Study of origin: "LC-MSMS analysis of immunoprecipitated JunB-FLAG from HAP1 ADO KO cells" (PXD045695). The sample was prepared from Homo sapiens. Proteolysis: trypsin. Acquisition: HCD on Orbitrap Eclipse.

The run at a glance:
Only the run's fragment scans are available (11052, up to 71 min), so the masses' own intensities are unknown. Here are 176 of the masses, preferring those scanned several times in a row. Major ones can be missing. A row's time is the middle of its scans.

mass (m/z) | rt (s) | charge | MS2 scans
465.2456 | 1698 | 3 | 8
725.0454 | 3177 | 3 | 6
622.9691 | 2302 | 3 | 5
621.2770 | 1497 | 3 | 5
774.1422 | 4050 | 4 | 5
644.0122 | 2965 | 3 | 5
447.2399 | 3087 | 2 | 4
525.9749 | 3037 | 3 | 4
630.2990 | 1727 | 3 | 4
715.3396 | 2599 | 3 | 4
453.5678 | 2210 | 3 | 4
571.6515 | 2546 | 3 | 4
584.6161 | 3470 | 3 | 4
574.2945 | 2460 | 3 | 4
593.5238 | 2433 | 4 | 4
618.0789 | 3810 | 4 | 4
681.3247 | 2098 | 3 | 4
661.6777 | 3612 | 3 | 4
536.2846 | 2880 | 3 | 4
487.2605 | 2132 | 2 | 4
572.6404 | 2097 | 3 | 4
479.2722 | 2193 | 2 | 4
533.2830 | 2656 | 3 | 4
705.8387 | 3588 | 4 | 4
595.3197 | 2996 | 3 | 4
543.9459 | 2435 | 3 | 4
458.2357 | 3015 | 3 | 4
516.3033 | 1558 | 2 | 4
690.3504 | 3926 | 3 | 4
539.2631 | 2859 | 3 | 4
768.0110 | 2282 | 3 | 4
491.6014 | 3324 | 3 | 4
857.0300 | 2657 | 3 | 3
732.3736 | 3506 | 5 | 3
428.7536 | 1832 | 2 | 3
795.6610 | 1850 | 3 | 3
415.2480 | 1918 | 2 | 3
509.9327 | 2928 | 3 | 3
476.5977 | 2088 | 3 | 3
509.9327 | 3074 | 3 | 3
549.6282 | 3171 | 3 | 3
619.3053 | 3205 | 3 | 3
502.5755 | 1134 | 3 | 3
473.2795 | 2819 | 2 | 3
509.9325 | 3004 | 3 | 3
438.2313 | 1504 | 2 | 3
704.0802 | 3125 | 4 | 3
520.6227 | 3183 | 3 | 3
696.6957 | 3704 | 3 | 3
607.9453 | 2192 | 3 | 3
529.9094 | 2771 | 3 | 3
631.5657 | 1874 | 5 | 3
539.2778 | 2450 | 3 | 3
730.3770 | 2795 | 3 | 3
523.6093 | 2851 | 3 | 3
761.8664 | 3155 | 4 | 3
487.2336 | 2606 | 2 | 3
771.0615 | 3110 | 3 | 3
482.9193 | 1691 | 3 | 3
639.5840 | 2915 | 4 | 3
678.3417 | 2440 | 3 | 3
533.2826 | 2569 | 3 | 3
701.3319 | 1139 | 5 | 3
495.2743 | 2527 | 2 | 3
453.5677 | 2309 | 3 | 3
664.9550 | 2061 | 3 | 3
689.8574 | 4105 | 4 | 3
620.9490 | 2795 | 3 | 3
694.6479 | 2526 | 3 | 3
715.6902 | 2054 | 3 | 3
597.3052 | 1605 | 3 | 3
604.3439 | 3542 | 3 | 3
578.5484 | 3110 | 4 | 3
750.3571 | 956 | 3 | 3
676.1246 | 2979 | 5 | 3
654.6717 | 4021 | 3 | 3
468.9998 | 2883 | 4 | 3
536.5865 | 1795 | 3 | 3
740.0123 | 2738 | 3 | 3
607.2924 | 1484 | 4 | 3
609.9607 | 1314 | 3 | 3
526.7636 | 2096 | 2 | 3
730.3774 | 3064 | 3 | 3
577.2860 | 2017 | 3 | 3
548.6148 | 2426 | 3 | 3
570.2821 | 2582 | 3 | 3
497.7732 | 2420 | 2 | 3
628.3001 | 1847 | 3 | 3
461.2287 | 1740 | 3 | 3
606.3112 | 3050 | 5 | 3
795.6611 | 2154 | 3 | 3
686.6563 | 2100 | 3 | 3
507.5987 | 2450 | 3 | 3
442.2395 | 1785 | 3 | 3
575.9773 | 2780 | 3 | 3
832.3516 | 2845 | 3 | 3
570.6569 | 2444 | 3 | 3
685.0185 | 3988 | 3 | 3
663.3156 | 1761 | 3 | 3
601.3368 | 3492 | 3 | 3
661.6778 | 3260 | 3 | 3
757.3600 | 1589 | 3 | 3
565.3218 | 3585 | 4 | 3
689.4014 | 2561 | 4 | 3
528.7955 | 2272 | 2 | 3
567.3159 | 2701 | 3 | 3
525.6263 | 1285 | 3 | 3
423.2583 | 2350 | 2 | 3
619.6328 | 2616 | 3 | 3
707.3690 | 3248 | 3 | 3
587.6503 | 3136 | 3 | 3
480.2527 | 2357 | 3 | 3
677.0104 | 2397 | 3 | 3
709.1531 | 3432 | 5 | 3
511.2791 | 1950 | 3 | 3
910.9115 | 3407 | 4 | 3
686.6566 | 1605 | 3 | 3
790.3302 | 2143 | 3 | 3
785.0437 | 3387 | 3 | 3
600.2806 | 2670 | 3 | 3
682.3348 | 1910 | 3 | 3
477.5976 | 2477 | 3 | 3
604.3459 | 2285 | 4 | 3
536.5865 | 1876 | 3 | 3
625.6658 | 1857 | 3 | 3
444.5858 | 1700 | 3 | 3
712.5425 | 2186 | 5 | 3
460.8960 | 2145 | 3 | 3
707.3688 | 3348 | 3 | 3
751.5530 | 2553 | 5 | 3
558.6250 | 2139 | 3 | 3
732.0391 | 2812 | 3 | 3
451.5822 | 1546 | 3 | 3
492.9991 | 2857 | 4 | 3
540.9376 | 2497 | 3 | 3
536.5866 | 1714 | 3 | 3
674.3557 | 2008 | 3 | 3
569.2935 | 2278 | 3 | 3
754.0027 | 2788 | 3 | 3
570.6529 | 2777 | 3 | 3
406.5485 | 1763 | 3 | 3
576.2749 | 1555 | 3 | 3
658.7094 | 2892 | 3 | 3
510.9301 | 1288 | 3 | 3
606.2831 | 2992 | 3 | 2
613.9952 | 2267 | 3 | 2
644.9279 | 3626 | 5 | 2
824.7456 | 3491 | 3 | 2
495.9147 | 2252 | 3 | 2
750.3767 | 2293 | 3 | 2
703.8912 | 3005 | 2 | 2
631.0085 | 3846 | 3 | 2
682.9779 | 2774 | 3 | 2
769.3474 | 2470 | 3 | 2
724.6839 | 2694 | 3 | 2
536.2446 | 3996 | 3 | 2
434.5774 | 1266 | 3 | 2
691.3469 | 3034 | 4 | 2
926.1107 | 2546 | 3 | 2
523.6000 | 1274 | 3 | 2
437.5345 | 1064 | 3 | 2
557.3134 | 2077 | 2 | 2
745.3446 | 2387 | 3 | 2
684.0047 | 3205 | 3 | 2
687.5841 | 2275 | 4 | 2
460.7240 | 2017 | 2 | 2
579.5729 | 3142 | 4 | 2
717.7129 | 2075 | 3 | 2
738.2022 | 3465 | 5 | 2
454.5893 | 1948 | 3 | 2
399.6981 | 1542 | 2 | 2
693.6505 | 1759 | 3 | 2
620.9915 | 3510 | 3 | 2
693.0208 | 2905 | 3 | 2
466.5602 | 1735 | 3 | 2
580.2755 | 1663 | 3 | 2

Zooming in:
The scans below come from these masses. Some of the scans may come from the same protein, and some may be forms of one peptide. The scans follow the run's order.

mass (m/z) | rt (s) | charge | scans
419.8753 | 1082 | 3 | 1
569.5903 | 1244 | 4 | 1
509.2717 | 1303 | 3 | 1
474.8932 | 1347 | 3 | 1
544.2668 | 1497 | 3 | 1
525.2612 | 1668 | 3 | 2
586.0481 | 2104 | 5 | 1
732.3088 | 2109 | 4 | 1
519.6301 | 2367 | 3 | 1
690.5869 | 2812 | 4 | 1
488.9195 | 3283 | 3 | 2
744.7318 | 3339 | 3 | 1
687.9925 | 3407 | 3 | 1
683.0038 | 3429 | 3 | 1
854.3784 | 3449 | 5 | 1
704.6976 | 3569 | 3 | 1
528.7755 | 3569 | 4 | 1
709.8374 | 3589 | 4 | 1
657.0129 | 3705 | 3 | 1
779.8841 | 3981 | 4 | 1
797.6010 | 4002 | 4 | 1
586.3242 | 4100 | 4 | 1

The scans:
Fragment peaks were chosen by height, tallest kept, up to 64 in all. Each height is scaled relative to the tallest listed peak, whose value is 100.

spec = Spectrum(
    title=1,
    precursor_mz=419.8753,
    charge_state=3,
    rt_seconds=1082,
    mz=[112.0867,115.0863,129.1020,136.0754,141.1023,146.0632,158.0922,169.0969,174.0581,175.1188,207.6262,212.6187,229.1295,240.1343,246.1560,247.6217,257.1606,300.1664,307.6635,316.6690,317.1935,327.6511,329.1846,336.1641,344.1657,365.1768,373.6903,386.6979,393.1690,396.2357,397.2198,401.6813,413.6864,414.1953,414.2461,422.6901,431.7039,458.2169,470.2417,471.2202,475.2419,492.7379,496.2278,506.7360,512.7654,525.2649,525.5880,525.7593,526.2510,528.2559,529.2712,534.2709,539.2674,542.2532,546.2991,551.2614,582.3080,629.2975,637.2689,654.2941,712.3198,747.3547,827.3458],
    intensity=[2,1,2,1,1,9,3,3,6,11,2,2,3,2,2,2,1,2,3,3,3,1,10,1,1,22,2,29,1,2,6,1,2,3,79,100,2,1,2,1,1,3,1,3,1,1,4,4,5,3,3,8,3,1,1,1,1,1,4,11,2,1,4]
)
Ions assigned: R-NH3 immonium at 112.0867, int(PA-CO) at 141.1023, a1 at 146.0632, y1-NH3 at 158.0922, int(PA) at 169.0969, b1 at 174.0581, y1 at 175.1188, y4 2+ at 207.6262, y2-NH3 at 229.1295, int(PAA) at 240.1343, y2 at 246.1560, y3-NH3 at 300.1664, b4 2+ at 307.6635, y3 at 317.1935, b5 2+ at 365.1768, y4-H2O at 396.2357, y4-NH3 at 397.2198, b6-H2O 2+ at 413.6864, prec-NH3 3+ at 414.1953, y4 at 414.2461, b6 2+ at 422.6901, b3 at 458.2169, y8-NH3 2+ at 470.2417, b7 2+ at 471.2202, b8 2+ at 506.7360, y5 at 529.2712, y9-NH3 2+ at 534.2709, b9 2+ at 542.2532, b5-NH3 at 712.3198, b6-NH3 at 827.3458
Possible sequences:
- [+42.0106]-MQRRDDPAAR - 0.99
From: KH domain-containing, RNA-binding, signal transduction-associated protein 1 (KHDRBS1, Q07666)

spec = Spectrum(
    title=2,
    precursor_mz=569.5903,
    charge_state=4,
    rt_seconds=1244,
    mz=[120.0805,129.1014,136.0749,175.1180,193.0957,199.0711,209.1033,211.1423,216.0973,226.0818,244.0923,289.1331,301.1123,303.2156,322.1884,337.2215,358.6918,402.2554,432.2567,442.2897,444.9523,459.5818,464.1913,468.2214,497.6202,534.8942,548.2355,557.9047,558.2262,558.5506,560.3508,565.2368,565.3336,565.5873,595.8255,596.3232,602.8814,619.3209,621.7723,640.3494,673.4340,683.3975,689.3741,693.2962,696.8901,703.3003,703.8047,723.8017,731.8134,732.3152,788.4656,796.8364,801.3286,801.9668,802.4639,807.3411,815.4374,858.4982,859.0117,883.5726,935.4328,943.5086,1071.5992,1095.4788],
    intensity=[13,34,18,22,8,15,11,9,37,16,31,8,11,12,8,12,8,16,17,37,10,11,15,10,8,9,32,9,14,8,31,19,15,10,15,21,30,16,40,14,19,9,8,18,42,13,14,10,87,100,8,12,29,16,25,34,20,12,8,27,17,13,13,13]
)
Ions assigned: Y immonium at 136.0749, y1 at 175.1180, y2 at 303.2156, int(HAI) at 322.1884, y5 2+ at 337.2215, b6 2+ at 358.6918, y10 3+ at 402.2554, y3 at 432.2567, y7 2+ at 442.2897, y11 3+ at 444.9523, y4 at 560.3508, prec-NH3 4+ at 565.3336, prec-NH3 4+ iso1 at 565.5873, b10-H2O 2+ at 595.8255, b10-NH3 2+ at 596.3232, y10 2+ at 602.8814, b5 at 619.3209, b11 2+ at 640.3494, y5 at 673.4340, b12 2+ at 696.8901, b14 2+ at 801.9668, b14 2+ iso1 at 802.4639, b7 at 815.4374, b15 2+ at 858.4982, y7 at 883.5726, b8 at 943.5086, b9 at 1071.5992
Possible sequences:
- YTRPTPVQKHAIPIIKEKR - 0.99
From: ATP-dependent RNA helicase DDX3X (DDX3X, O00571)
Probable second peptide in the scan: NEGYFC[+57.0215]KNQTC[+57.0215]ER (3+), giving b2 at 244.0923, b3 at 301.1123, y3 at 464.1913, y4 at 565.2368, y5 at 693.2962, y6 at 807.3411, y7 at 935.4328

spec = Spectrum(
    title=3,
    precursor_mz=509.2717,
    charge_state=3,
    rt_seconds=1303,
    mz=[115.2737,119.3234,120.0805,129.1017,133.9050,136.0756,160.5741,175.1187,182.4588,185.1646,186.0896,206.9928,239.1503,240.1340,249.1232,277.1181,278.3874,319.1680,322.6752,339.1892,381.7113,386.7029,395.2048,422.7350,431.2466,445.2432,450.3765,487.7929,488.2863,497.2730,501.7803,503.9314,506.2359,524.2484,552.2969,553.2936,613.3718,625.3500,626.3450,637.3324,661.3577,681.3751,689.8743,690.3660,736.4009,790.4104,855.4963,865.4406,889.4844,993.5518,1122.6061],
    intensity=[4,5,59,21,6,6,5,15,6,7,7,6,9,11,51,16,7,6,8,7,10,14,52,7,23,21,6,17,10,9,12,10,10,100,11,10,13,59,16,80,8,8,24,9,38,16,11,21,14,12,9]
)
Ions assigned: F immonium at 120.0805, Y immonium at 136.0756, y1 at 175.1187, a2 at 249.1232, b2 at 277.1181, y5 2+ at 319.1680, b5-NH3 2+ at 322.6752, b6-H2O 2+ at 386.7029, y3 at 395.2048, b7 2+ at 445.2432, y8 2+ at 497.2730, b8 2+ at 501.7803, y4-H2O at 506.2359, y4 at 524.2484, y9-H2O 2+ at 552.2969, y10 2+ at 625.3500, y5 at 637.3324, b5 at 661.3577, y11 2+ at 689.8743, y6 at 736.4009, b6 at 790.4104, y7 at 865.4406, b7 at 889.4844, y8 at 993.5518
Possible sequences:
- FEKQKEVIEGYR - 0.99
From: Transforming acidic coiled-coil-containing protein 3 (TACC3, Q9Y6A5)

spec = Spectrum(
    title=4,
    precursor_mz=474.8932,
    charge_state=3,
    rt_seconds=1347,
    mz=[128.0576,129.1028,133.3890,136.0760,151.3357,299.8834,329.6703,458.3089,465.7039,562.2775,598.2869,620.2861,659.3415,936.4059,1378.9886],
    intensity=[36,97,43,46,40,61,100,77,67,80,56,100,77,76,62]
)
Ions assigned: y5 at 620.2861, y8 at 936.4059
Possible sequences:
- LNKMC[+57.0215]GVGEQMR - 0.60
From: Inositol 1,4,5-trisphosphate-gated calcium channel ITPR3 (ITPR3, Q14573), if the peptide is right

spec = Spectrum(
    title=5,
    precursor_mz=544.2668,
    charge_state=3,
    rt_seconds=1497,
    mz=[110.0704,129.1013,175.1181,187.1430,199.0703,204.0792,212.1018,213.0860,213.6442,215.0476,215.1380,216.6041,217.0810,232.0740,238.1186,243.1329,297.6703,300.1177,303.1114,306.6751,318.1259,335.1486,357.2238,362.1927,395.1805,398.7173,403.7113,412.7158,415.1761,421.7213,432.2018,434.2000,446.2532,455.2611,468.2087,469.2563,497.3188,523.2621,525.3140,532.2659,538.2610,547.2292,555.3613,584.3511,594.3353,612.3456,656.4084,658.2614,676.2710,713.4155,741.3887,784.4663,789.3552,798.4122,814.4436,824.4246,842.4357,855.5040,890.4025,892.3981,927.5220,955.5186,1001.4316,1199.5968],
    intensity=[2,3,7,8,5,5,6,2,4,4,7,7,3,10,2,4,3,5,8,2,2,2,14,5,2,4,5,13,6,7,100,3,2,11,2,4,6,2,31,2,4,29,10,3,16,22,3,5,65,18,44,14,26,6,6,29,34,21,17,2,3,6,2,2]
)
Ions assigned: y1 at 175.1181, int(TL-CO) at 187.1430, int(SE-H2O) at 199.0703, int(DP) at 213.0860, int(TL) at 215.1380, y3 2+ at 216.6041, int(SE) at 217.0810, int(LE) at 243.1329, b6-H2O 2+ at 297.6703, b6 2+ at 306.6751, y2-NH3 at 318.1259, y2 at 335.1486, b3 at 357.2238, b7-H2O 2+ at 362.1927, y6 2+ at 395.1805, b8-H2O 2+ at 412.7158, y3-NH3 at 415.1761, b8 2+ at 421.7213, y3 at 432.2018, b9-H2O 2+ at 469.2563, a5 at 497.3188, b5 at 525.3140, prec-H2O 3+ at 538.2610, y4 at 547.2292, a6 at 584.3511, b6-H2O at 594.3353, b6 at 612.3456, y5-H2O at 658.2614, y5 at 676.2710, b7 at 741.3887, y6 at 789.3552, a8 at 814.4436, b8-H2O at 824.4246, b8 at 842.4357, y7 at 890.4025, a9 at 927.5220, b9 at 955.5186, y8-H2O at 1001.4316, b11 at 1199.5968
Possible sequences:
- RVTPASETLEDPC[+57.0215]R - 0.99
From: Transforming acidic coiled-coil-containing protein 3 (TACC3, Q9Y6A5)
Probable second peptide in the scan: AC[+57.0215]AAGTPAVIR (2+), giving b2 at 232.0740, b3 at 303.1114, y5 at 555.3613, y6 at 656.4084, y8 at 784.4663, y9 at 855.5040

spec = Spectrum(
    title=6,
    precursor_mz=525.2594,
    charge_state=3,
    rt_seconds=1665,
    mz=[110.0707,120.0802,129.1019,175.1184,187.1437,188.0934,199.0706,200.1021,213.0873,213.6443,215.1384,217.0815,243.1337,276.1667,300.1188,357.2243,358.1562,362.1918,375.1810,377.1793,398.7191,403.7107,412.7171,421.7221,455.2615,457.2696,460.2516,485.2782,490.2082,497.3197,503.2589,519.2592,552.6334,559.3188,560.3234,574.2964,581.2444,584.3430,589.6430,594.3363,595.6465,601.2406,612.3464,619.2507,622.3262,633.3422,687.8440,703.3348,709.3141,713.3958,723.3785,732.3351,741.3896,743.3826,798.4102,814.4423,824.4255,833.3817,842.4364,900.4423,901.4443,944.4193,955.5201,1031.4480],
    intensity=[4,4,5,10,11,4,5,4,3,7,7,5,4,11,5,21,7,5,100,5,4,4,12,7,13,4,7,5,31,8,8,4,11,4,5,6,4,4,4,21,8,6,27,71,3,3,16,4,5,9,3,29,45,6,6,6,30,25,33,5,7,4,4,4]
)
Compared with scan 5, the neutral mass is about 57.02 Da lighter. Shared peaks include scan 5's b3, b6, b7, b8, b8 2+, b9 and y1. Moved by the same mass, divided by the ion's charge: scan 5's y3 to 375.1810, y3 2+ to 188.0934, y4 to 490.2082, y5 to 619.2507, y6 to 732.3351.
Ions assigned: b2-NH3 2+ at 120.0802, y1 at 175.1184, int(TL-CO) at 187.1437, y3 2+ at 188.0934, int(SE-H2O) at 199.0706, int(DP) at 213.0873, int(TL) at 215.1384, int(SE) at 217.0815, int(LE) at 243.1337, b3 at 357.2243, y3-NH3 at 358.1562, b7-H2O 2+ at 362.1918, y3 at 375.1810, b8-H2O 2+ at 412.7171, b8 2+ at 421.7221, y4 at 490.2082, prec-H2O 3+ at 519.2592, b6-H2O at 594.3363, y5-H2O at 601.2406, b6 at 612.3464, y5 at 619.2507, a7 at 713.3958, b7-H2O at 723.3785, y6 at 732.3351, b7 at 741.3896, a8 at 814.4423, b8-H2O at 824.4255, y7 at 833.3817, b8 at 842.4364, y8-H2O at 944.4193, b9 at 955.5201, y9-H2O at 1031.4480
Possible sequences:
- RVTPASETLEDPCR - 0.99
From: Transforming acidic coiled-coil-containing protein 3 (TACC3, Q9Y6A5)

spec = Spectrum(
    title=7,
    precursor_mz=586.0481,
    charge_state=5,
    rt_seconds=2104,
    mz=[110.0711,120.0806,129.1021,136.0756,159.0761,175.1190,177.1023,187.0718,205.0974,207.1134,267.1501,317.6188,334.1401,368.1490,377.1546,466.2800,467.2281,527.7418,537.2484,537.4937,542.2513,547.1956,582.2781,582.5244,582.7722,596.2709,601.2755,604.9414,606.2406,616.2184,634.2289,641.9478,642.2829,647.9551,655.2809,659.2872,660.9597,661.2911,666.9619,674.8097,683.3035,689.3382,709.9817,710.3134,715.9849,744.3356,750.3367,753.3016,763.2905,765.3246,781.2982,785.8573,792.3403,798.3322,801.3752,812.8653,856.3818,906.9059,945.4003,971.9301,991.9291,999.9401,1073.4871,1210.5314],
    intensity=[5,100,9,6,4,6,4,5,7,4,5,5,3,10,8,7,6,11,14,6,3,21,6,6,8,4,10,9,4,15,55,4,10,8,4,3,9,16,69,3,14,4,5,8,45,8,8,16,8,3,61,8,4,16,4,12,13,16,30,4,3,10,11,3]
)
Ions assigned: H immonium at 110.0711, F immonium at 120.0806, Y immonium at 136.0756, b2 2+ at 159.0761, y1 at 175.1190, int(FG-CO) at 177.1023, int(GE) at 187.0718, int(FG) at 205.0974, b5 2+ at 317.6188, int(FGE) at 334.1401, y3 at 467.2281, y8 2+ at 537.2484, y12 3+ at 542.2513, b4 at 547.1956, y4 at 596.2709, y14 3+ at 604.9414, b5-H2O at 616.2184, b5 at 634.2289, y15 3+ at 647.9551, y16 3+ at 666.9619, y5 at 683.3035, b17 3+ at 710.3134, y17 3+ at 715.9849, y11 2+ at 744.3356, a6 at 753.3016, b6-H2O at 763.2905, b6 at 781.2982, y6 at 798.3322, y12 2+ at 812.8653, y13 2+ at 856.3818, y14 2+ at 906.9059, y7 at 945.4003, y16 2+ at 999.9401, y8 at 1073.4871
Possible sequences:
- C[+57.0215]RDDSFFGETSHNYHKFDSEYER - 0.99
From: Matrin-3 (MATR3, P43243)

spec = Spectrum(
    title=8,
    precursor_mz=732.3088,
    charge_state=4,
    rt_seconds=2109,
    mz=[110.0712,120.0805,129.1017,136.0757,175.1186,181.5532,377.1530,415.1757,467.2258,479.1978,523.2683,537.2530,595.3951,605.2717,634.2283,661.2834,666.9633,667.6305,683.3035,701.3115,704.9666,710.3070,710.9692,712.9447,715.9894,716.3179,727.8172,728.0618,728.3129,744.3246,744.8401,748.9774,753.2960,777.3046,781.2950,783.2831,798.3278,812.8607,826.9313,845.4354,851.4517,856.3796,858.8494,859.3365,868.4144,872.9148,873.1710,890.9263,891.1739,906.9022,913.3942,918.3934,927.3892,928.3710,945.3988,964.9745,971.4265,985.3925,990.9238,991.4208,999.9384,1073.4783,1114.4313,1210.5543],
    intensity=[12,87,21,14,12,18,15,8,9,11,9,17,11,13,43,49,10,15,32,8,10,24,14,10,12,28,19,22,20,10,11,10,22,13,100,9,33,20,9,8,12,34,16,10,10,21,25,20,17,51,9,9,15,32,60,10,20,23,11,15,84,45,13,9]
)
Same neutral mass as scan 7, in a different charge state and at about the same time. Shared peaks include that scan's y8 2+, y11 2+, y12 2+, y13 2+, y14 2+, y16 2+, y16 3+ and y17 3+.
Ions assigned: H immonium at 110.0712, F immonium at 120.0805, Y immonium at 136.0757, y1 at 175.1186, int(HNY) at 415.1757, y3 at 467.2258, y8 2+ at 537.2530, b5 at 634.2283, b16 3+ at 661.2834, y16 3+ at 666.9633, y5 at 683.3035, b17 3+ at 710.3070, y17 3+ at 715.9894, y17 3+ iso1 at 716.3179, prec-H2O 4+ at 727.8172, prec-NH3 4+ at 728.0618, prec-NH3 4+ iso1 at 728.3129, y11 2+ at 744.3246, b13 2+ at 777.3046, b6 at 781.2950, y6 at 798.3278, y12 2+ at 812.8607, y13 2+ at 856.3796, b14 2+ at 858.8494, y14 2+ at 906.9022, y7-H2O at 927.3892, b7 at 928.3710, y7 at 945.3988, y15 2+ at 971.4265, b8 at 985.3925, y16-H2O 2+ at 990.9238, b16 2+ at 991.4208, y16 2+ at 999.9384, y8 at 1073.4783, b9 at 1114.4313, y9 at 1210.5543
Possible sequences:
- C[+57.0215]RDDSFFGETSHNYHKFDSEYER - 0.99
From: Matrin-3 (MATR3, P43243)

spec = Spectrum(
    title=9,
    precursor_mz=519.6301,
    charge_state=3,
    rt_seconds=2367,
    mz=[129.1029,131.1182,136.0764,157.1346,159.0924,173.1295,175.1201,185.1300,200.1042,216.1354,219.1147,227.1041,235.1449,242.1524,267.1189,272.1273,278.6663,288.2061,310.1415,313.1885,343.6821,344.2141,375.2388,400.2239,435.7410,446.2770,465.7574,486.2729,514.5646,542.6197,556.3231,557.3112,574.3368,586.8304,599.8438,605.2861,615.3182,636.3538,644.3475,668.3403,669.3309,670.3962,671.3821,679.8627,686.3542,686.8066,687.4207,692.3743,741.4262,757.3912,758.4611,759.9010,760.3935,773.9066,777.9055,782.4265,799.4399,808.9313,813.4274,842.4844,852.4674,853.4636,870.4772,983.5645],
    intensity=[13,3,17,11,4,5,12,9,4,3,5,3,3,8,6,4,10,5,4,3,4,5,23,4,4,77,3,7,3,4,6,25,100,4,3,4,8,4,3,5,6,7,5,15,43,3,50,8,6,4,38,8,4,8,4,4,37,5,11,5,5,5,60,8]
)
Ions assigned: int(AL-CO) at 157.1346, y1 at 175.1201, int(AL) at 185.1300, int(AQ) at 200.1042, b2 at 216.1354, int(LQ) at 242.1524, int(AEA) at 272.1273, y5-H2O 2+ at 278.6663, y2 at 288.2061, int(ALQ) at 313.1885, b7 2+ at 343.6821, y6 2+ at 344.2141, y3 at 375.2388, b8 2+ at 400.2239, b9 2+ at 435.7410, y4 at 446.2770, b5 at 486.2729, y5-H2O at 556.3231, y5-NH3 at 557.3112, y5 at 574.3368, b6 at 615.3182, b7-H2O at 668.3403, b7-NH3 at 669.3309, y6-NH3 at 670.3962, y13 2+ at 671.3821, b7 at 686.3542, y6 at 687.4207, y7-NH3 at 741.4262, y7 at 758.4611, b8 at 799.4399, a9 at 842.4844, b9-H2O at 852.4674, b9-H2O iso1 at 853.4636, b9 at 870.4772, b10 at 983.5645
Possible sequences:
- SKAQAEALALQASLR - 0.95
From: Transforming acidic coiled-coil-containing protein 3 (TACC3, Q9Y6A5)

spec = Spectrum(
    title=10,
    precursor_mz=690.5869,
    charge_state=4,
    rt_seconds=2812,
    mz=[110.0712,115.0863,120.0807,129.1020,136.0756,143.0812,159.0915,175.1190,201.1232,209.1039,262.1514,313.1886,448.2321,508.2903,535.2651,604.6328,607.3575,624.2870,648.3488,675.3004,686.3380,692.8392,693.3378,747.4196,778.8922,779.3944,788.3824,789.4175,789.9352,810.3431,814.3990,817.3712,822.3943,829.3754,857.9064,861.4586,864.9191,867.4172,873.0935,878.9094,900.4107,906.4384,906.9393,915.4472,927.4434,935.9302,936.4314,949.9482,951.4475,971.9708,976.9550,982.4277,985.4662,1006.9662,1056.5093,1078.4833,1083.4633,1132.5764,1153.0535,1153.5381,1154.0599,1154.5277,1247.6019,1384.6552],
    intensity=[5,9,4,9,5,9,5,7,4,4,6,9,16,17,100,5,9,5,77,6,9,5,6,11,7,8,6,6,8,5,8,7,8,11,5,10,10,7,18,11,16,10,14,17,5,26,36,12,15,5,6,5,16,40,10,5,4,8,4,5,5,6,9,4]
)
Ions assigned: H immonium at 110.0712, a2 at 115.0863, b2 at 143.0812, W immonium at 159.0915, y1 at 175.1190, int(IS) at 201.1232, int(AH) at 209.1039, y2 at 262.1514, int(PSK) at 313.1886, y3 at 448.2321, b6-H2O at 508.2903, y4 at 535.2651, y5 at 648.3488, int(PSKAC[+57.0215]M) at 675.3004, b7 at 686.3380, y12 2+ at 692.8392, y12 2+ iso1 at 693.3378, y6 at 747.4196, y15 2+ at 814.3990, b8 at 817.3712, y7 at 861.4586, y16 2+ at 864.9191, y24 3+ at 873.0935, b18 2+ at 900.4107, y17-H2O 2+ at 906.4384, y17-NH3 2+ at 906.9393, y17 2+ at 915.4472, b19 2+ at 949.9482, y18 2+ at 971.9708, b20 2+ at 1006.9662, b21 2+ at 1056.5093, y10 at 1132.5764, y21 2+ at 1153.0535, y11 at 1247.6019, y12 at 1384.6552
Possible sequences:
- AAPSKAC[+57.0215]MLTTATAHDGDVNVISWSR - 0.99
From: Glutamate-rich WD repeat-containing protein 1 (GRWD1, Q9BQ67)

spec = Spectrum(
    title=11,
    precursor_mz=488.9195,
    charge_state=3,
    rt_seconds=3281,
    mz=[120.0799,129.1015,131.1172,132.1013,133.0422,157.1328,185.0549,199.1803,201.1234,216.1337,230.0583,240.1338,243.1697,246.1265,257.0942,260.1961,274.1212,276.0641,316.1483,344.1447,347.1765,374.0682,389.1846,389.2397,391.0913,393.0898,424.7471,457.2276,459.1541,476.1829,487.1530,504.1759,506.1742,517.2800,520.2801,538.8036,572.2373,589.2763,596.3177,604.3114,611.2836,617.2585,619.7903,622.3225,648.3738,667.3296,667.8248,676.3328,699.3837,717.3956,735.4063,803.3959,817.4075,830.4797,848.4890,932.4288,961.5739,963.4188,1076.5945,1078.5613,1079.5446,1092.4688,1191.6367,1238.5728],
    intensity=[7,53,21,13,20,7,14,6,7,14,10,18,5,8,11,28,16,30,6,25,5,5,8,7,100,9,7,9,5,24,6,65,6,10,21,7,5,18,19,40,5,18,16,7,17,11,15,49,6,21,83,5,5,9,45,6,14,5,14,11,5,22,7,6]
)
Ions assigned: y1 at 132.1013, C(cam) immonium at 133.0422, int(IS) at 201.1234, int(SK) at 216.1337, y2-NH3 at 243.1697, a2 at 246.1265, y2 at 260.1961, b2 at 274.1212, int(C[+57.0215]D) at 276.0641, int(DDL) at 344.1447, int(SKM) at 347.1765, int(KME) at 389.1846, y3 at 389.2397, int(C[+57.0215]DD) at 391.0913, y7 2+ at 424.7471, int(DDLI) at 457.2276, a4 at 476.1829, b4 at 504.1759, int(KMEK) at 517.2800, y4 at 520.2801, y9 2+ at 538.8036, y10 2+ at 596.3177, b5 at 617.2585, y5 at 648.3738, b11 2+ at 667.3296, y11-NH3 2+ at 667.8248, y11 2+ at 676.3328, y6-H2O at 717.3956, y6 at 735.4063, y7-H2O at 830.4797, y7 at 848.4890, y8 at 961.5739, y9 at 1076.5945, y10 at 1191.6367
Possible sequences:
- IC[+57.0215]DDLISKMEKI - 0.99
From: Transforming acidic coiled-coil-containing protein 3 (TACC3, Q9Y6A5)

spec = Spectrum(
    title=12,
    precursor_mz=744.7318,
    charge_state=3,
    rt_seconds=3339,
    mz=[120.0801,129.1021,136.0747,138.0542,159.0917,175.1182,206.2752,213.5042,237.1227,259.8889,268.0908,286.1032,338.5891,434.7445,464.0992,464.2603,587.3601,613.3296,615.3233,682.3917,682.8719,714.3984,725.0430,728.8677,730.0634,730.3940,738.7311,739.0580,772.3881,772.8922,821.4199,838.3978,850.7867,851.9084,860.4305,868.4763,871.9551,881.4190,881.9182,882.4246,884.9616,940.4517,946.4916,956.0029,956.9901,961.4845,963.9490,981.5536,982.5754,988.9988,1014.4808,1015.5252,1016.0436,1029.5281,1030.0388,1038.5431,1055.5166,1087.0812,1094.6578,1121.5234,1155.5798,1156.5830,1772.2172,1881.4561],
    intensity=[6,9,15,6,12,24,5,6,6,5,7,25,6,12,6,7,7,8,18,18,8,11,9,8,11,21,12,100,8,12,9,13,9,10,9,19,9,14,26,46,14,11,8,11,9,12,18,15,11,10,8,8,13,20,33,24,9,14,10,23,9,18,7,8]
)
Ions assigned: b2-NH3 2+ at 120.0801, W immonium at 159.0917, y1 at 175.1182, b7 2+ at 434.7445, y4 at 464.2603, b6 at 682.3917, y12 2+ at 682.8719, prec-H2O 3+ at 738.7311, prec-NH3 3+ at 739.0580, y8-NH3 at 860.4305, b7 at 868.4763, b15 2+ at 884.9616, b17 2+ at 956.0029, y9-NH3 at 961.4845, b8 at 981.5536, y17 2+ at 988.9988, b18 2+ at 1029.5281, y18-NH3 2+ at 1030.0388, y18 2+ at 1038.5431, b9 at 1094.6578, y10-NH3 at 1121.5234
Possible sequences:
- RVNQAIWLLC[+57.0215]TGAREAAFR - 0.99
From: Small ribosomal subunit protein uS7 (RPS5, P46782)

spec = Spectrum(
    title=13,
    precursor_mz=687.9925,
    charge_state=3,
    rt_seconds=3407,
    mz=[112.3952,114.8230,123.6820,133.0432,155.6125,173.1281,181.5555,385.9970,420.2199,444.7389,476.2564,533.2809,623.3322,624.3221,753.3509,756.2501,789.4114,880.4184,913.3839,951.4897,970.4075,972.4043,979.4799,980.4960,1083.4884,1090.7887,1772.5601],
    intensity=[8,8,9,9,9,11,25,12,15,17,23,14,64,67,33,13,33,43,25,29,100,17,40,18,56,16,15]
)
Ions assigned: C(cam) immonium at 133.0432, y4 at 420.2199, b4 at 476.2564, b5 at 623.3322, y7 at 753.3509, b7 at 880.4184, y8 at 913.3839, a8 at 951.4897, y9 at 970.4075, b8 at 979.4799, y10 at 1083.4884
Possible sequences:
- RFTAFPC[+57.0215]VLGC[+57.0215]EGFTSGR - 0.99
From: E3 ubiquitin-protein ligase TRIM38 (TRIM38, O00635)

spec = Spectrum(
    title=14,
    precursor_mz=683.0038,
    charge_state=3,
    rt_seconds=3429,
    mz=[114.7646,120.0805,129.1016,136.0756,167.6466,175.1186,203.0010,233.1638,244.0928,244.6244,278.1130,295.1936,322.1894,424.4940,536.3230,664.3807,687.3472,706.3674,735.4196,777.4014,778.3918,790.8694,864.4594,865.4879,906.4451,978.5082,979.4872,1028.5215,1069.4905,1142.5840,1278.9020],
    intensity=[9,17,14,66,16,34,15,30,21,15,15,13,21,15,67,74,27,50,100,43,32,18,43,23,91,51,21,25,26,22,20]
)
Ions assigned: F immonium at 120.0805, Y immonium at 136.0756, y1 at 175.1186, int(NE) at 244.0928, int(YN) at 278.1130, y2 at 322.1894, y4 at 536.3230, y5 at 664.3807, b6 at 706.3674, y6 at 735.4196, b7 at 777.4014, y7 at 864.4594, b8 at 906.4451, y8 at 978.5082
Possible sequences:
- KFVEAMAEYNEAQTLFR - 0.99
From: Syntaxin-2 (STX2, P32856)

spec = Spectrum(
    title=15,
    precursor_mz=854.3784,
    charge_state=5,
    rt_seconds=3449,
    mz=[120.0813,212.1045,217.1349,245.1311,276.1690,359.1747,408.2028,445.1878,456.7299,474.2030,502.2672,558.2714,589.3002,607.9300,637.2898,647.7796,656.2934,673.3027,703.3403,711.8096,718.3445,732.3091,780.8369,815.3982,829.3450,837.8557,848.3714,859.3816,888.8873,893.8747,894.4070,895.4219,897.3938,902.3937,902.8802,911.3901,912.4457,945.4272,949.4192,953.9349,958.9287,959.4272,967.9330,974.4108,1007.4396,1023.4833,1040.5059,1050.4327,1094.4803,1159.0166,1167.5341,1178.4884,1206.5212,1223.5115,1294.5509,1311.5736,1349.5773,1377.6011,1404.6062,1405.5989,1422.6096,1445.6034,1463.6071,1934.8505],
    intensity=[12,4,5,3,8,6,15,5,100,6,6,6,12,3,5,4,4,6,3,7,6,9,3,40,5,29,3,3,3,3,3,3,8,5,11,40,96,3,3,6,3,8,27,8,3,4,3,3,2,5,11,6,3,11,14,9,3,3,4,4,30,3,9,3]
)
Ions assigned: F immonium at 120.0813, int(PN) at 212.1045, int(PF-CO) at 217.1349, int(PF) at 245.1311, y2 at 276.1690, int(PNF) at 359.1747, y7 2+ at 408.2028, b4 at 445.1878, y8 2+ at 456.7299, int(DPNF) at 474.2030, y4 at 502.2672, b5 at 558.2714, y5 at 589.3002, b15 3+ at 607.9300, int(PPESPE) at 637.2898, b6 at 673.3027, y6 at 718.3445, b12 2+ at 732.3091, b13 2+ at 780.8369, y7 at 815.3982, b14-NH3 2+ at 829.3450, b14 2+ at 837.8557, b7 at 859.3816, y8-NH3 at 895.4219, b15-H2O 2+ at 902.3937, b15-NH3 2+ at 902.8802, b15 2+ at 911.3901, y8 at 912.4457, b16-H2O 2+ at 958.9287, b16-NH3 2+ at 959.4272, b16 2+ at 967.9330, b8 at 974.4108, y9-NH3 at 1023.4833, y9 at 1040.5059, y22-NH3 2+ at 1159.0166, y22 2+ at 1167.5341, b12-H2O at 1445.6034, b12 at 1463.6071, b16 at 1934.8505
Possible sequences:
- GSYHLDWDKMDDPNFIPFGGDTKSGC[+57.0215]SEAQPPESPETR - 0.90
From: Transforming acidic coiled-coil-containing protein 3 (TACC3, Q9Y6A5)

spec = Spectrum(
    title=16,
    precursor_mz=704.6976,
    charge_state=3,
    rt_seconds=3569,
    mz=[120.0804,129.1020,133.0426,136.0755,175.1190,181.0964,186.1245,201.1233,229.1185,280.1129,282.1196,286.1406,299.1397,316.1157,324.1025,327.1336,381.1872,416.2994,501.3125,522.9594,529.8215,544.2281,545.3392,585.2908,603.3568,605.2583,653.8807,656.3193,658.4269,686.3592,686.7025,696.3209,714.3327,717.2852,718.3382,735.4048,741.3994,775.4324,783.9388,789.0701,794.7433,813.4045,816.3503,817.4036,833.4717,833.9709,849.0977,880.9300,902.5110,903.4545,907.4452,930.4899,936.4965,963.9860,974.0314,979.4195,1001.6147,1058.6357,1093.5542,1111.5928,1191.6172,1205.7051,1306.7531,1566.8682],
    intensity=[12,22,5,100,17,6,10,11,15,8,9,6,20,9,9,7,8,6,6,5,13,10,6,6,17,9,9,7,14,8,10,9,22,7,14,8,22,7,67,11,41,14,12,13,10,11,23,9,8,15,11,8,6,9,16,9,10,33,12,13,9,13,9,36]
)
Ions assigned: F immonium at 120.0804, C(cam) immonium at 133.0426, Y immonium at 136.0755, y1 at 175.1190, y3 2+ at 181.0964, b2 at 186.1245, int(GLD) at 286.1406, int(DEA) at 316.1157, y5 at 605.2583, y6 at 718.3382, y7 at 817.4036, b16-NH3 2+ at 903.4545, y15 2+ at 907.4452, y8 at 930.4899, y16 2+ at 963.9860, y9 at 1093.5542
Possible sequences:
- GKIGLDFC[+57.0215]KYLVLDEADR - 0.99
From: ATP-dependent RNA helicase DDX3X (DDX3X, O00571) (or a close relative)

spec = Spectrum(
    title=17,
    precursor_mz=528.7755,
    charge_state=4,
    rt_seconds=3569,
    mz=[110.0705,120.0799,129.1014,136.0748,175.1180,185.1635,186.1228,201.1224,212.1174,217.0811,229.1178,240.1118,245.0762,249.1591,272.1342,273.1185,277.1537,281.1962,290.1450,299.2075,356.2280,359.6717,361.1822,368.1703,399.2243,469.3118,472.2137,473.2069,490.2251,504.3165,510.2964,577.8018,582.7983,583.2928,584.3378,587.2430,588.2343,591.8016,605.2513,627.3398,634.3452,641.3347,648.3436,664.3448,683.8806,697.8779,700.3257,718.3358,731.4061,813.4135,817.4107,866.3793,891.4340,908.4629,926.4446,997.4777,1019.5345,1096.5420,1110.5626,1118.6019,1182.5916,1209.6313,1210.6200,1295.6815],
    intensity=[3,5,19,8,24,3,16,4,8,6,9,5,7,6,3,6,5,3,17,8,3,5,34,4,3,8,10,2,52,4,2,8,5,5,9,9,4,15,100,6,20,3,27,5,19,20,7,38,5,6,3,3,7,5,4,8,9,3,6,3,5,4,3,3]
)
The same neutral mass as scan 16, in a different charge state and at about the same time. Shared peaks include that scan's b2, y1, y5, y6 and y7.
Ions assigned: F immonium at 120.0799, Y immonium at 136.0748, y1 at 175.1180, b2 at 186.1228, int(LD-CO) at 201.1224, int(DE-CO) at 217.0811, int(LD) at 229.1178, int(DE) at 245.0762, int(YL-CO) at 249.1591, y2-H2O at 272.1342, y2-NH3 at 273.1185, int(YL) at 277.1537, b3-H2O at 281.1962, y2 at 290.1450, b3 at 299.2075, b4 at 356.2280, y6 2+ at 359.6717, y3 at 361.1822, int(IGLD) at 399.2243, b5 at 469.3118, y4-H2O at 472.2137, y4 at 490.2251, int(KYLV) at 504.3165, b10-H2O 2+ at 582.7983, b10-NH3 2+ at 583.2928, b6 at 584.3378, y5-H2O at 587.2430, b10 2+ at 591.8016, y5 at 605.2513, b11 2+ at 648.3436, b12 2+ at 697.8779, y6-H2O at 700.3257, y6 at 718.3358, b7 at 731.4061, y7 at 817.4107, b8 at 891.4340, b9 at 1019.5345, b10 at 1182.5916, b11 at 1295.6815
Possible sequences:
- GKIGLDFC[+57.0215]KYLVLDEADR - 0.99
From: ATP-dependent RNA helicase DDX3X (DDX3X, O00571) (or a close relative)

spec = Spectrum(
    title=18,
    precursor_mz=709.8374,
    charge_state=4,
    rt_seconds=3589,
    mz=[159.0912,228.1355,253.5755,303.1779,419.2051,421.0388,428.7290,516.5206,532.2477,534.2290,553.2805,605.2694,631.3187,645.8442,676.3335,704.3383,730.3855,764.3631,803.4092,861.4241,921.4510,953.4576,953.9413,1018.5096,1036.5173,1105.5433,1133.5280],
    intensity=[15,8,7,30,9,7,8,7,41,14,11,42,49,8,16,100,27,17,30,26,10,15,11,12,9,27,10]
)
Ions assigned: no assignments
Possible sequences: unknown

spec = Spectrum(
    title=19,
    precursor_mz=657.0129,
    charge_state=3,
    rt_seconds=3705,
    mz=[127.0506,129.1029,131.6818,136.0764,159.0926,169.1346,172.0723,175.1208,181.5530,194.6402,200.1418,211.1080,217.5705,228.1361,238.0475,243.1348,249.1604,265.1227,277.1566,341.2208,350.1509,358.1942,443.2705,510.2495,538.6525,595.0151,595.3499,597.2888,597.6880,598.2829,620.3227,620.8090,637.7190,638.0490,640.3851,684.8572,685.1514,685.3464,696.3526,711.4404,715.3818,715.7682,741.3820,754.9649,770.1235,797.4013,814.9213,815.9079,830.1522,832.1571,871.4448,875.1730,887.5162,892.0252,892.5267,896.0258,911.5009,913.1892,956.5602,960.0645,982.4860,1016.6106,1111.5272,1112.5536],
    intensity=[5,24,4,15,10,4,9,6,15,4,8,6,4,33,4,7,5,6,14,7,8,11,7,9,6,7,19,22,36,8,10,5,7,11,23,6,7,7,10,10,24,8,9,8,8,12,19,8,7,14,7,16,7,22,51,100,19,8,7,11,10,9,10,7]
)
Ions assigned: y1 at 175.1208, a2 at 200.1418, b2-NH3 at 211.1080, b2 at 228.1361, b3 at 341.2208, y4 at 510.2495, y5 at 597.2888, y11 2+ at 620.3227, y6 at 696.3526, y13 2+ at 741.3820, y7 at 797.4013, y14 2+ at 814.9213, b15-NH3 2+ at 815.9079, y15 2+ at 871.4448, y9 at 982.4860, y10 at 1111.5272
Possible sequences:
- LNLFLEKEGQTVSGMFR - 0.99
From: Paraneoplastic antigen Ma2 (PNMA2, Q9UL42)

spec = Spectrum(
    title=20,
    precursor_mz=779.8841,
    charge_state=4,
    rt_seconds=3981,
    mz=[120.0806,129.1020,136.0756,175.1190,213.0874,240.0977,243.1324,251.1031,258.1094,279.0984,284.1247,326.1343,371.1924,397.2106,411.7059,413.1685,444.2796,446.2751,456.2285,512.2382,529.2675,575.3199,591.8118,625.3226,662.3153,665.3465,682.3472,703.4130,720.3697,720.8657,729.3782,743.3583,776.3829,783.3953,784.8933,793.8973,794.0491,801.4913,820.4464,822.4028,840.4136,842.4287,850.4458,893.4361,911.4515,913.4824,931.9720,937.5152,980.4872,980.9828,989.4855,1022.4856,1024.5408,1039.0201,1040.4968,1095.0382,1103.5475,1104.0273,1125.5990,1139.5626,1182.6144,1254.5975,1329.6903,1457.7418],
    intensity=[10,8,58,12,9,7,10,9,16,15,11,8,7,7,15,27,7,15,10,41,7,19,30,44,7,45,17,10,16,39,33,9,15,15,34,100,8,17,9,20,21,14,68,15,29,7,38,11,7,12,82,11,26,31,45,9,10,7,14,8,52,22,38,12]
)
Ions assigned: F immonium at 120.0806, Y immonium at 136.0756, y1 at 175.1190, b2 at 213.0874, int(EQ-H2O) at 240.0977, int(DY-CO) at 251.1031, int(EQ) at 258.1094, int(DY) at 279.0984, b3 at 284.1247, int(LEQ) at 371.1924, b4 at 413.1685, y4 at 446.2751, b5 at 512.2382, y5 at 575.3199, y11 2+ at 591.8118, b6 at 625.3226, y12 2+ at 665.3465, b7 at 682.3472, y6 at 703.4130, y13-H2O 2+ at 720.3697, y13-NH3 2+ at 720.8657, y13 2+ at 729.3782, b8 at 783.3953, y14-H2O 2+ at 784.8933, y14 2+ at 793.8973, b9-H2O at 822.4028, b9 at 840.4136, y15 2+ at 850.4458, b10-H2O at 893.4361, b10 at 911.4515, y16 2+ at 931.9720, y8 at 937.5152, y17-H2O 2+ at 980.4872, y17-NH3 2+ at 980.9828, y17 2+ at 989.4855, b11-H2O at 1022.4856, y9 at 1024.5408, y18 2+ at 1039.0201, b11 at 1040.4968, y19-NH3 2+ at 1095.0382, y19 2+ at 1103.5475, y10 at 1125.5990, b12 at 1139.5626, y11 at 1182.6144, b13 at 1254.5975, y12 at 1329.6903, y13 at 1457.7418
Possible sequences:
- PDAEVLGTGAEVDYLEQFGTSSFKESALR - 0.60
- DPAEVLGTGAEVDYLEQFGTSSFKESALR - 0.15

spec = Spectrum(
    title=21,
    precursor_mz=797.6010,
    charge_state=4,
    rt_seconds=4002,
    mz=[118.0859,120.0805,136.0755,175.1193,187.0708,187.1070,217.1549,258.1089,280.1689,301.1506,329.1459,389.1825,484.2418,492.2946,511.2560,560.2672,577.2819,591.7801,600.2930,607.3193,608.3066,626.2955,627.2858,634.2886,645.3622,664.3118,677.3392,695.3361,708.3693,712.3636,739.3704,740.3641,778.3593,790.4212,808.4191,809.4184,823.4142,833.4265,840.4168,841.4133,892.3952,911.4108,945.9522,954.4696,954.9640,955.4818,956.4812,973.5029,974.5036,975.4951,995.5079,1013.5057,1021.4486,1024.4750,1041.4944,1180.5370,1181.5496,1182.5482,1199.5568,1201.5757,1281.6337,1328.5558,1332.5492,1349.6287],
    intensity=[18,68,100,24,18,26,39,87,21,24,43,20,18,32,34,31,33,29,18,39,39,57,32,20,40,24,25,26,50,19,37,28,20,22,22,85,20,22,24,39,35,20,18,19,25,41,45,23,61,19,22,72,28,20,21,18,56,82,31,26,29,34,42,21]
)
Ions assigned: no assignments
Possible sequences: unidentified

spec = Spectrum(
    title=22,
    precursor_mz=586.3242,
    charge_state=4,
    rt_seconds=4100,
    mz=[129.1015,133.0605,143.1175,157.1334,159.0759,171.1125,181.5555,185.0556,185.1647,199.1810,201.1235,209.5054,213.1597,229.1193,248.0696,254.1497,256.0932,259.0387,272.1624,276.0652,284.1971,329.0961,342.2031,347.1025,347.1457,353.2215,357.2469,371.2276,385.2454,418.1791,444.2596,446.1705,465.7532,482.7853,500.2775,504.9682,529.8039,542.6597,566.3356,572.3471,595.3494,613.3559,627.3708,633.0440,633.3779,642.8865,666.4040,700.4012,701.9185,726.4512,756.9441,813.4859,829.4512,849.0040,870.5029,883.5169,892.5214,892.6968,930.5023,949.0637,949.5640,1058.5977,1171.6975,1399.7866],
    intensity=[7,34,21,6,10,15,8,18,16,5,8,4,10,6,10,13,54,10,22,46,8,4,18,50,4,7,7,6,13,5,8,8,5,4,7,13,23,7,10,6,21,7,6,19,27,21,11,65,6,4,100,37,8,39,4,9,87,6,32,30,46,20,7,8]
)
Ions assigned: int(AV-CO) at 143.1175, int(SA) at 159.0759, int(AV) at 171.1125, int(VL-CO) at 185.1647, int(LS) at 201.1235, int(VL) at 213.1597, int(ID) at 229.1193, a2 at 248.0696, int(LSA-H2O) at 254.1497, int(LSA) at 272.1624, b2 at 276.0652, int(AVL) at 284.1971, b3-H2O at 329.0961, int(IID) at 342.2031, b3 at 347.1025, int(AVLS) at 371.2276, int(LSAI) at 385.2454, a4 at 418.1791, y4 at 444.2596, b4 at 446.1705, y8 2+ at 465.7532, y13 3+ at 504.9682, y9 2+ at 529.8039, y14 3+ at 542.6597, y15 3+ at 566.3356, y5 at 572.3471, y16 3+ at 595.3494, y17 3+ at 633.0440, y17 3+ iso1 at 633.3779, y11 2+ at 642.8865, y12 2+ at 700.4012, y13 2+ at 756.9441, y14 2+ at 813.4859, y7 at 829.4512, y15 2+ at 849.0040, y16-H2O 2+ at 883.5169, y16 2+ at 892.5214, y8 at 930.5023, y17 2+ at 949.0637, y17 2+ iso1 at 949.5640, y9 at 1058.5977, y12 at 1399.7866
Possible sequences:
- DC[+57.0215]AVLSAIIDLIKTQEKATPR - 0.99
From: ATP-dependent DNA/RNA helicase DHX36 (DHX36, Q9H2U1)

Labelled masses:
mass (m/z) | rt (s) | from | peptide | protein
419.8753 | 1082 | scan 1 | [+42.0106]-MQRRDDPAAR | KHDRBS1
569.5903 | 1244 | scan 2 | YTRPTPVQKHAIPIIKEKR | DDX3X
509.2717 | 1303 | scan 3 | FEKQKEVIEGYR | TACC3
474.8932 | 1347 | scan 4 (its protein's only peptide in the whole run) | LNKMC[+57.0215]GVGEQMR (uncertain) | ITPR3, if the peptide is right (rests on one peptide)
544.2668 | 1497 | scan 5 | RVTPASETLEDPC[+57.0215]R | TACC3
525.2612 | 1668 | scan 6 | RVTPASETLEDPCR | TACC3
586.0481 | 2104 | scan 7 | C[+57.0215]RDDSFFGETSHNYHKFDSEYER | MATR3
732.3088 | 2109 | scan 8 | C[+57.0215]RDDSFFGETSHNYHKFDSEYER | MATR3
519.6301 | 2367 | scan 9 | SKAQAEALALQASLR | TACC3
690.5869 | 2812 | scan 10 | AAPSKAC[+57.0215]MLTTATAHDGDVNVISWSR | GRWD1
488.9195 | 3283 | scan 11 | IC[+57.0215]DDLISKMEKI | TACC3
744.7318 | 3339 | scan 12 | RVNQAIWLLC[+57.0215]TGAREAAFR | RPS5
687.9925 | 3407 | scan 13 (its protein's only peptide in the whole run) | RFTAFPC[+57.0215]VLGC[+57.0215]EGFTSGR | TRIM38 (rests on one peptide)
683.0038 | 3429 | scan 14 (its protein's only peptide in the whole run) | KFVEAMAEYNEAQTLFR | STX2 (rests on one peptide)
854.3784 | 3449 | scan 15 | GSYHLDWDKMDDPNFIPFGGDTKSGC[+57.0215]SEAQPPESPETR | TACC3
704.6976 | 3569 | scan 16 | GKIGLDFC[+57.0215]KYLVLDEADR | DDX3X (or a close relative)
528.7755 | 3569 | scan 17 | GKIGLDFC[+57.0215]KYLVLDEADR | DDX3X (or a close relative)
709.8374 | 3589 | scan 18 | no label | -
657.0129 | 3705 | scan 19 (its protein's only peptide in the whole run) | LNLFLEKEGQTVSGMFR | PNMA2 (rests on one peptide)
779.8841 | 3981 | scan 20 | PDAEVLGTGAEVDYLEQFGTSSFKESALR (uncertain) | -
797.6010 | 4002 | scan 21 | no label | -
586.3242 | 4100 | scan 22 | DC[+57.0215]AVLSAIIDLIKTQEKATPR | DHX36

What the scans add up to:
- Scans 2, 16 and 17: 2 peptides of ATP-dependent RNA helicase DDX3X (DDX3X, O00571). These scans cover residues 200-218 and 334-351 of its 662 residues. 1 of the peptides could also come from a close relative.
- Scans 3, 5, 6, 9, 11 and 15: 5 peptides of Transforming acidic coiled-coil-containing protein 3 (TACC3, Q9Y6A5). These scans cover residues 194-207, 401-438, 729-740, 787-801 and 827-838 of its 838 residues.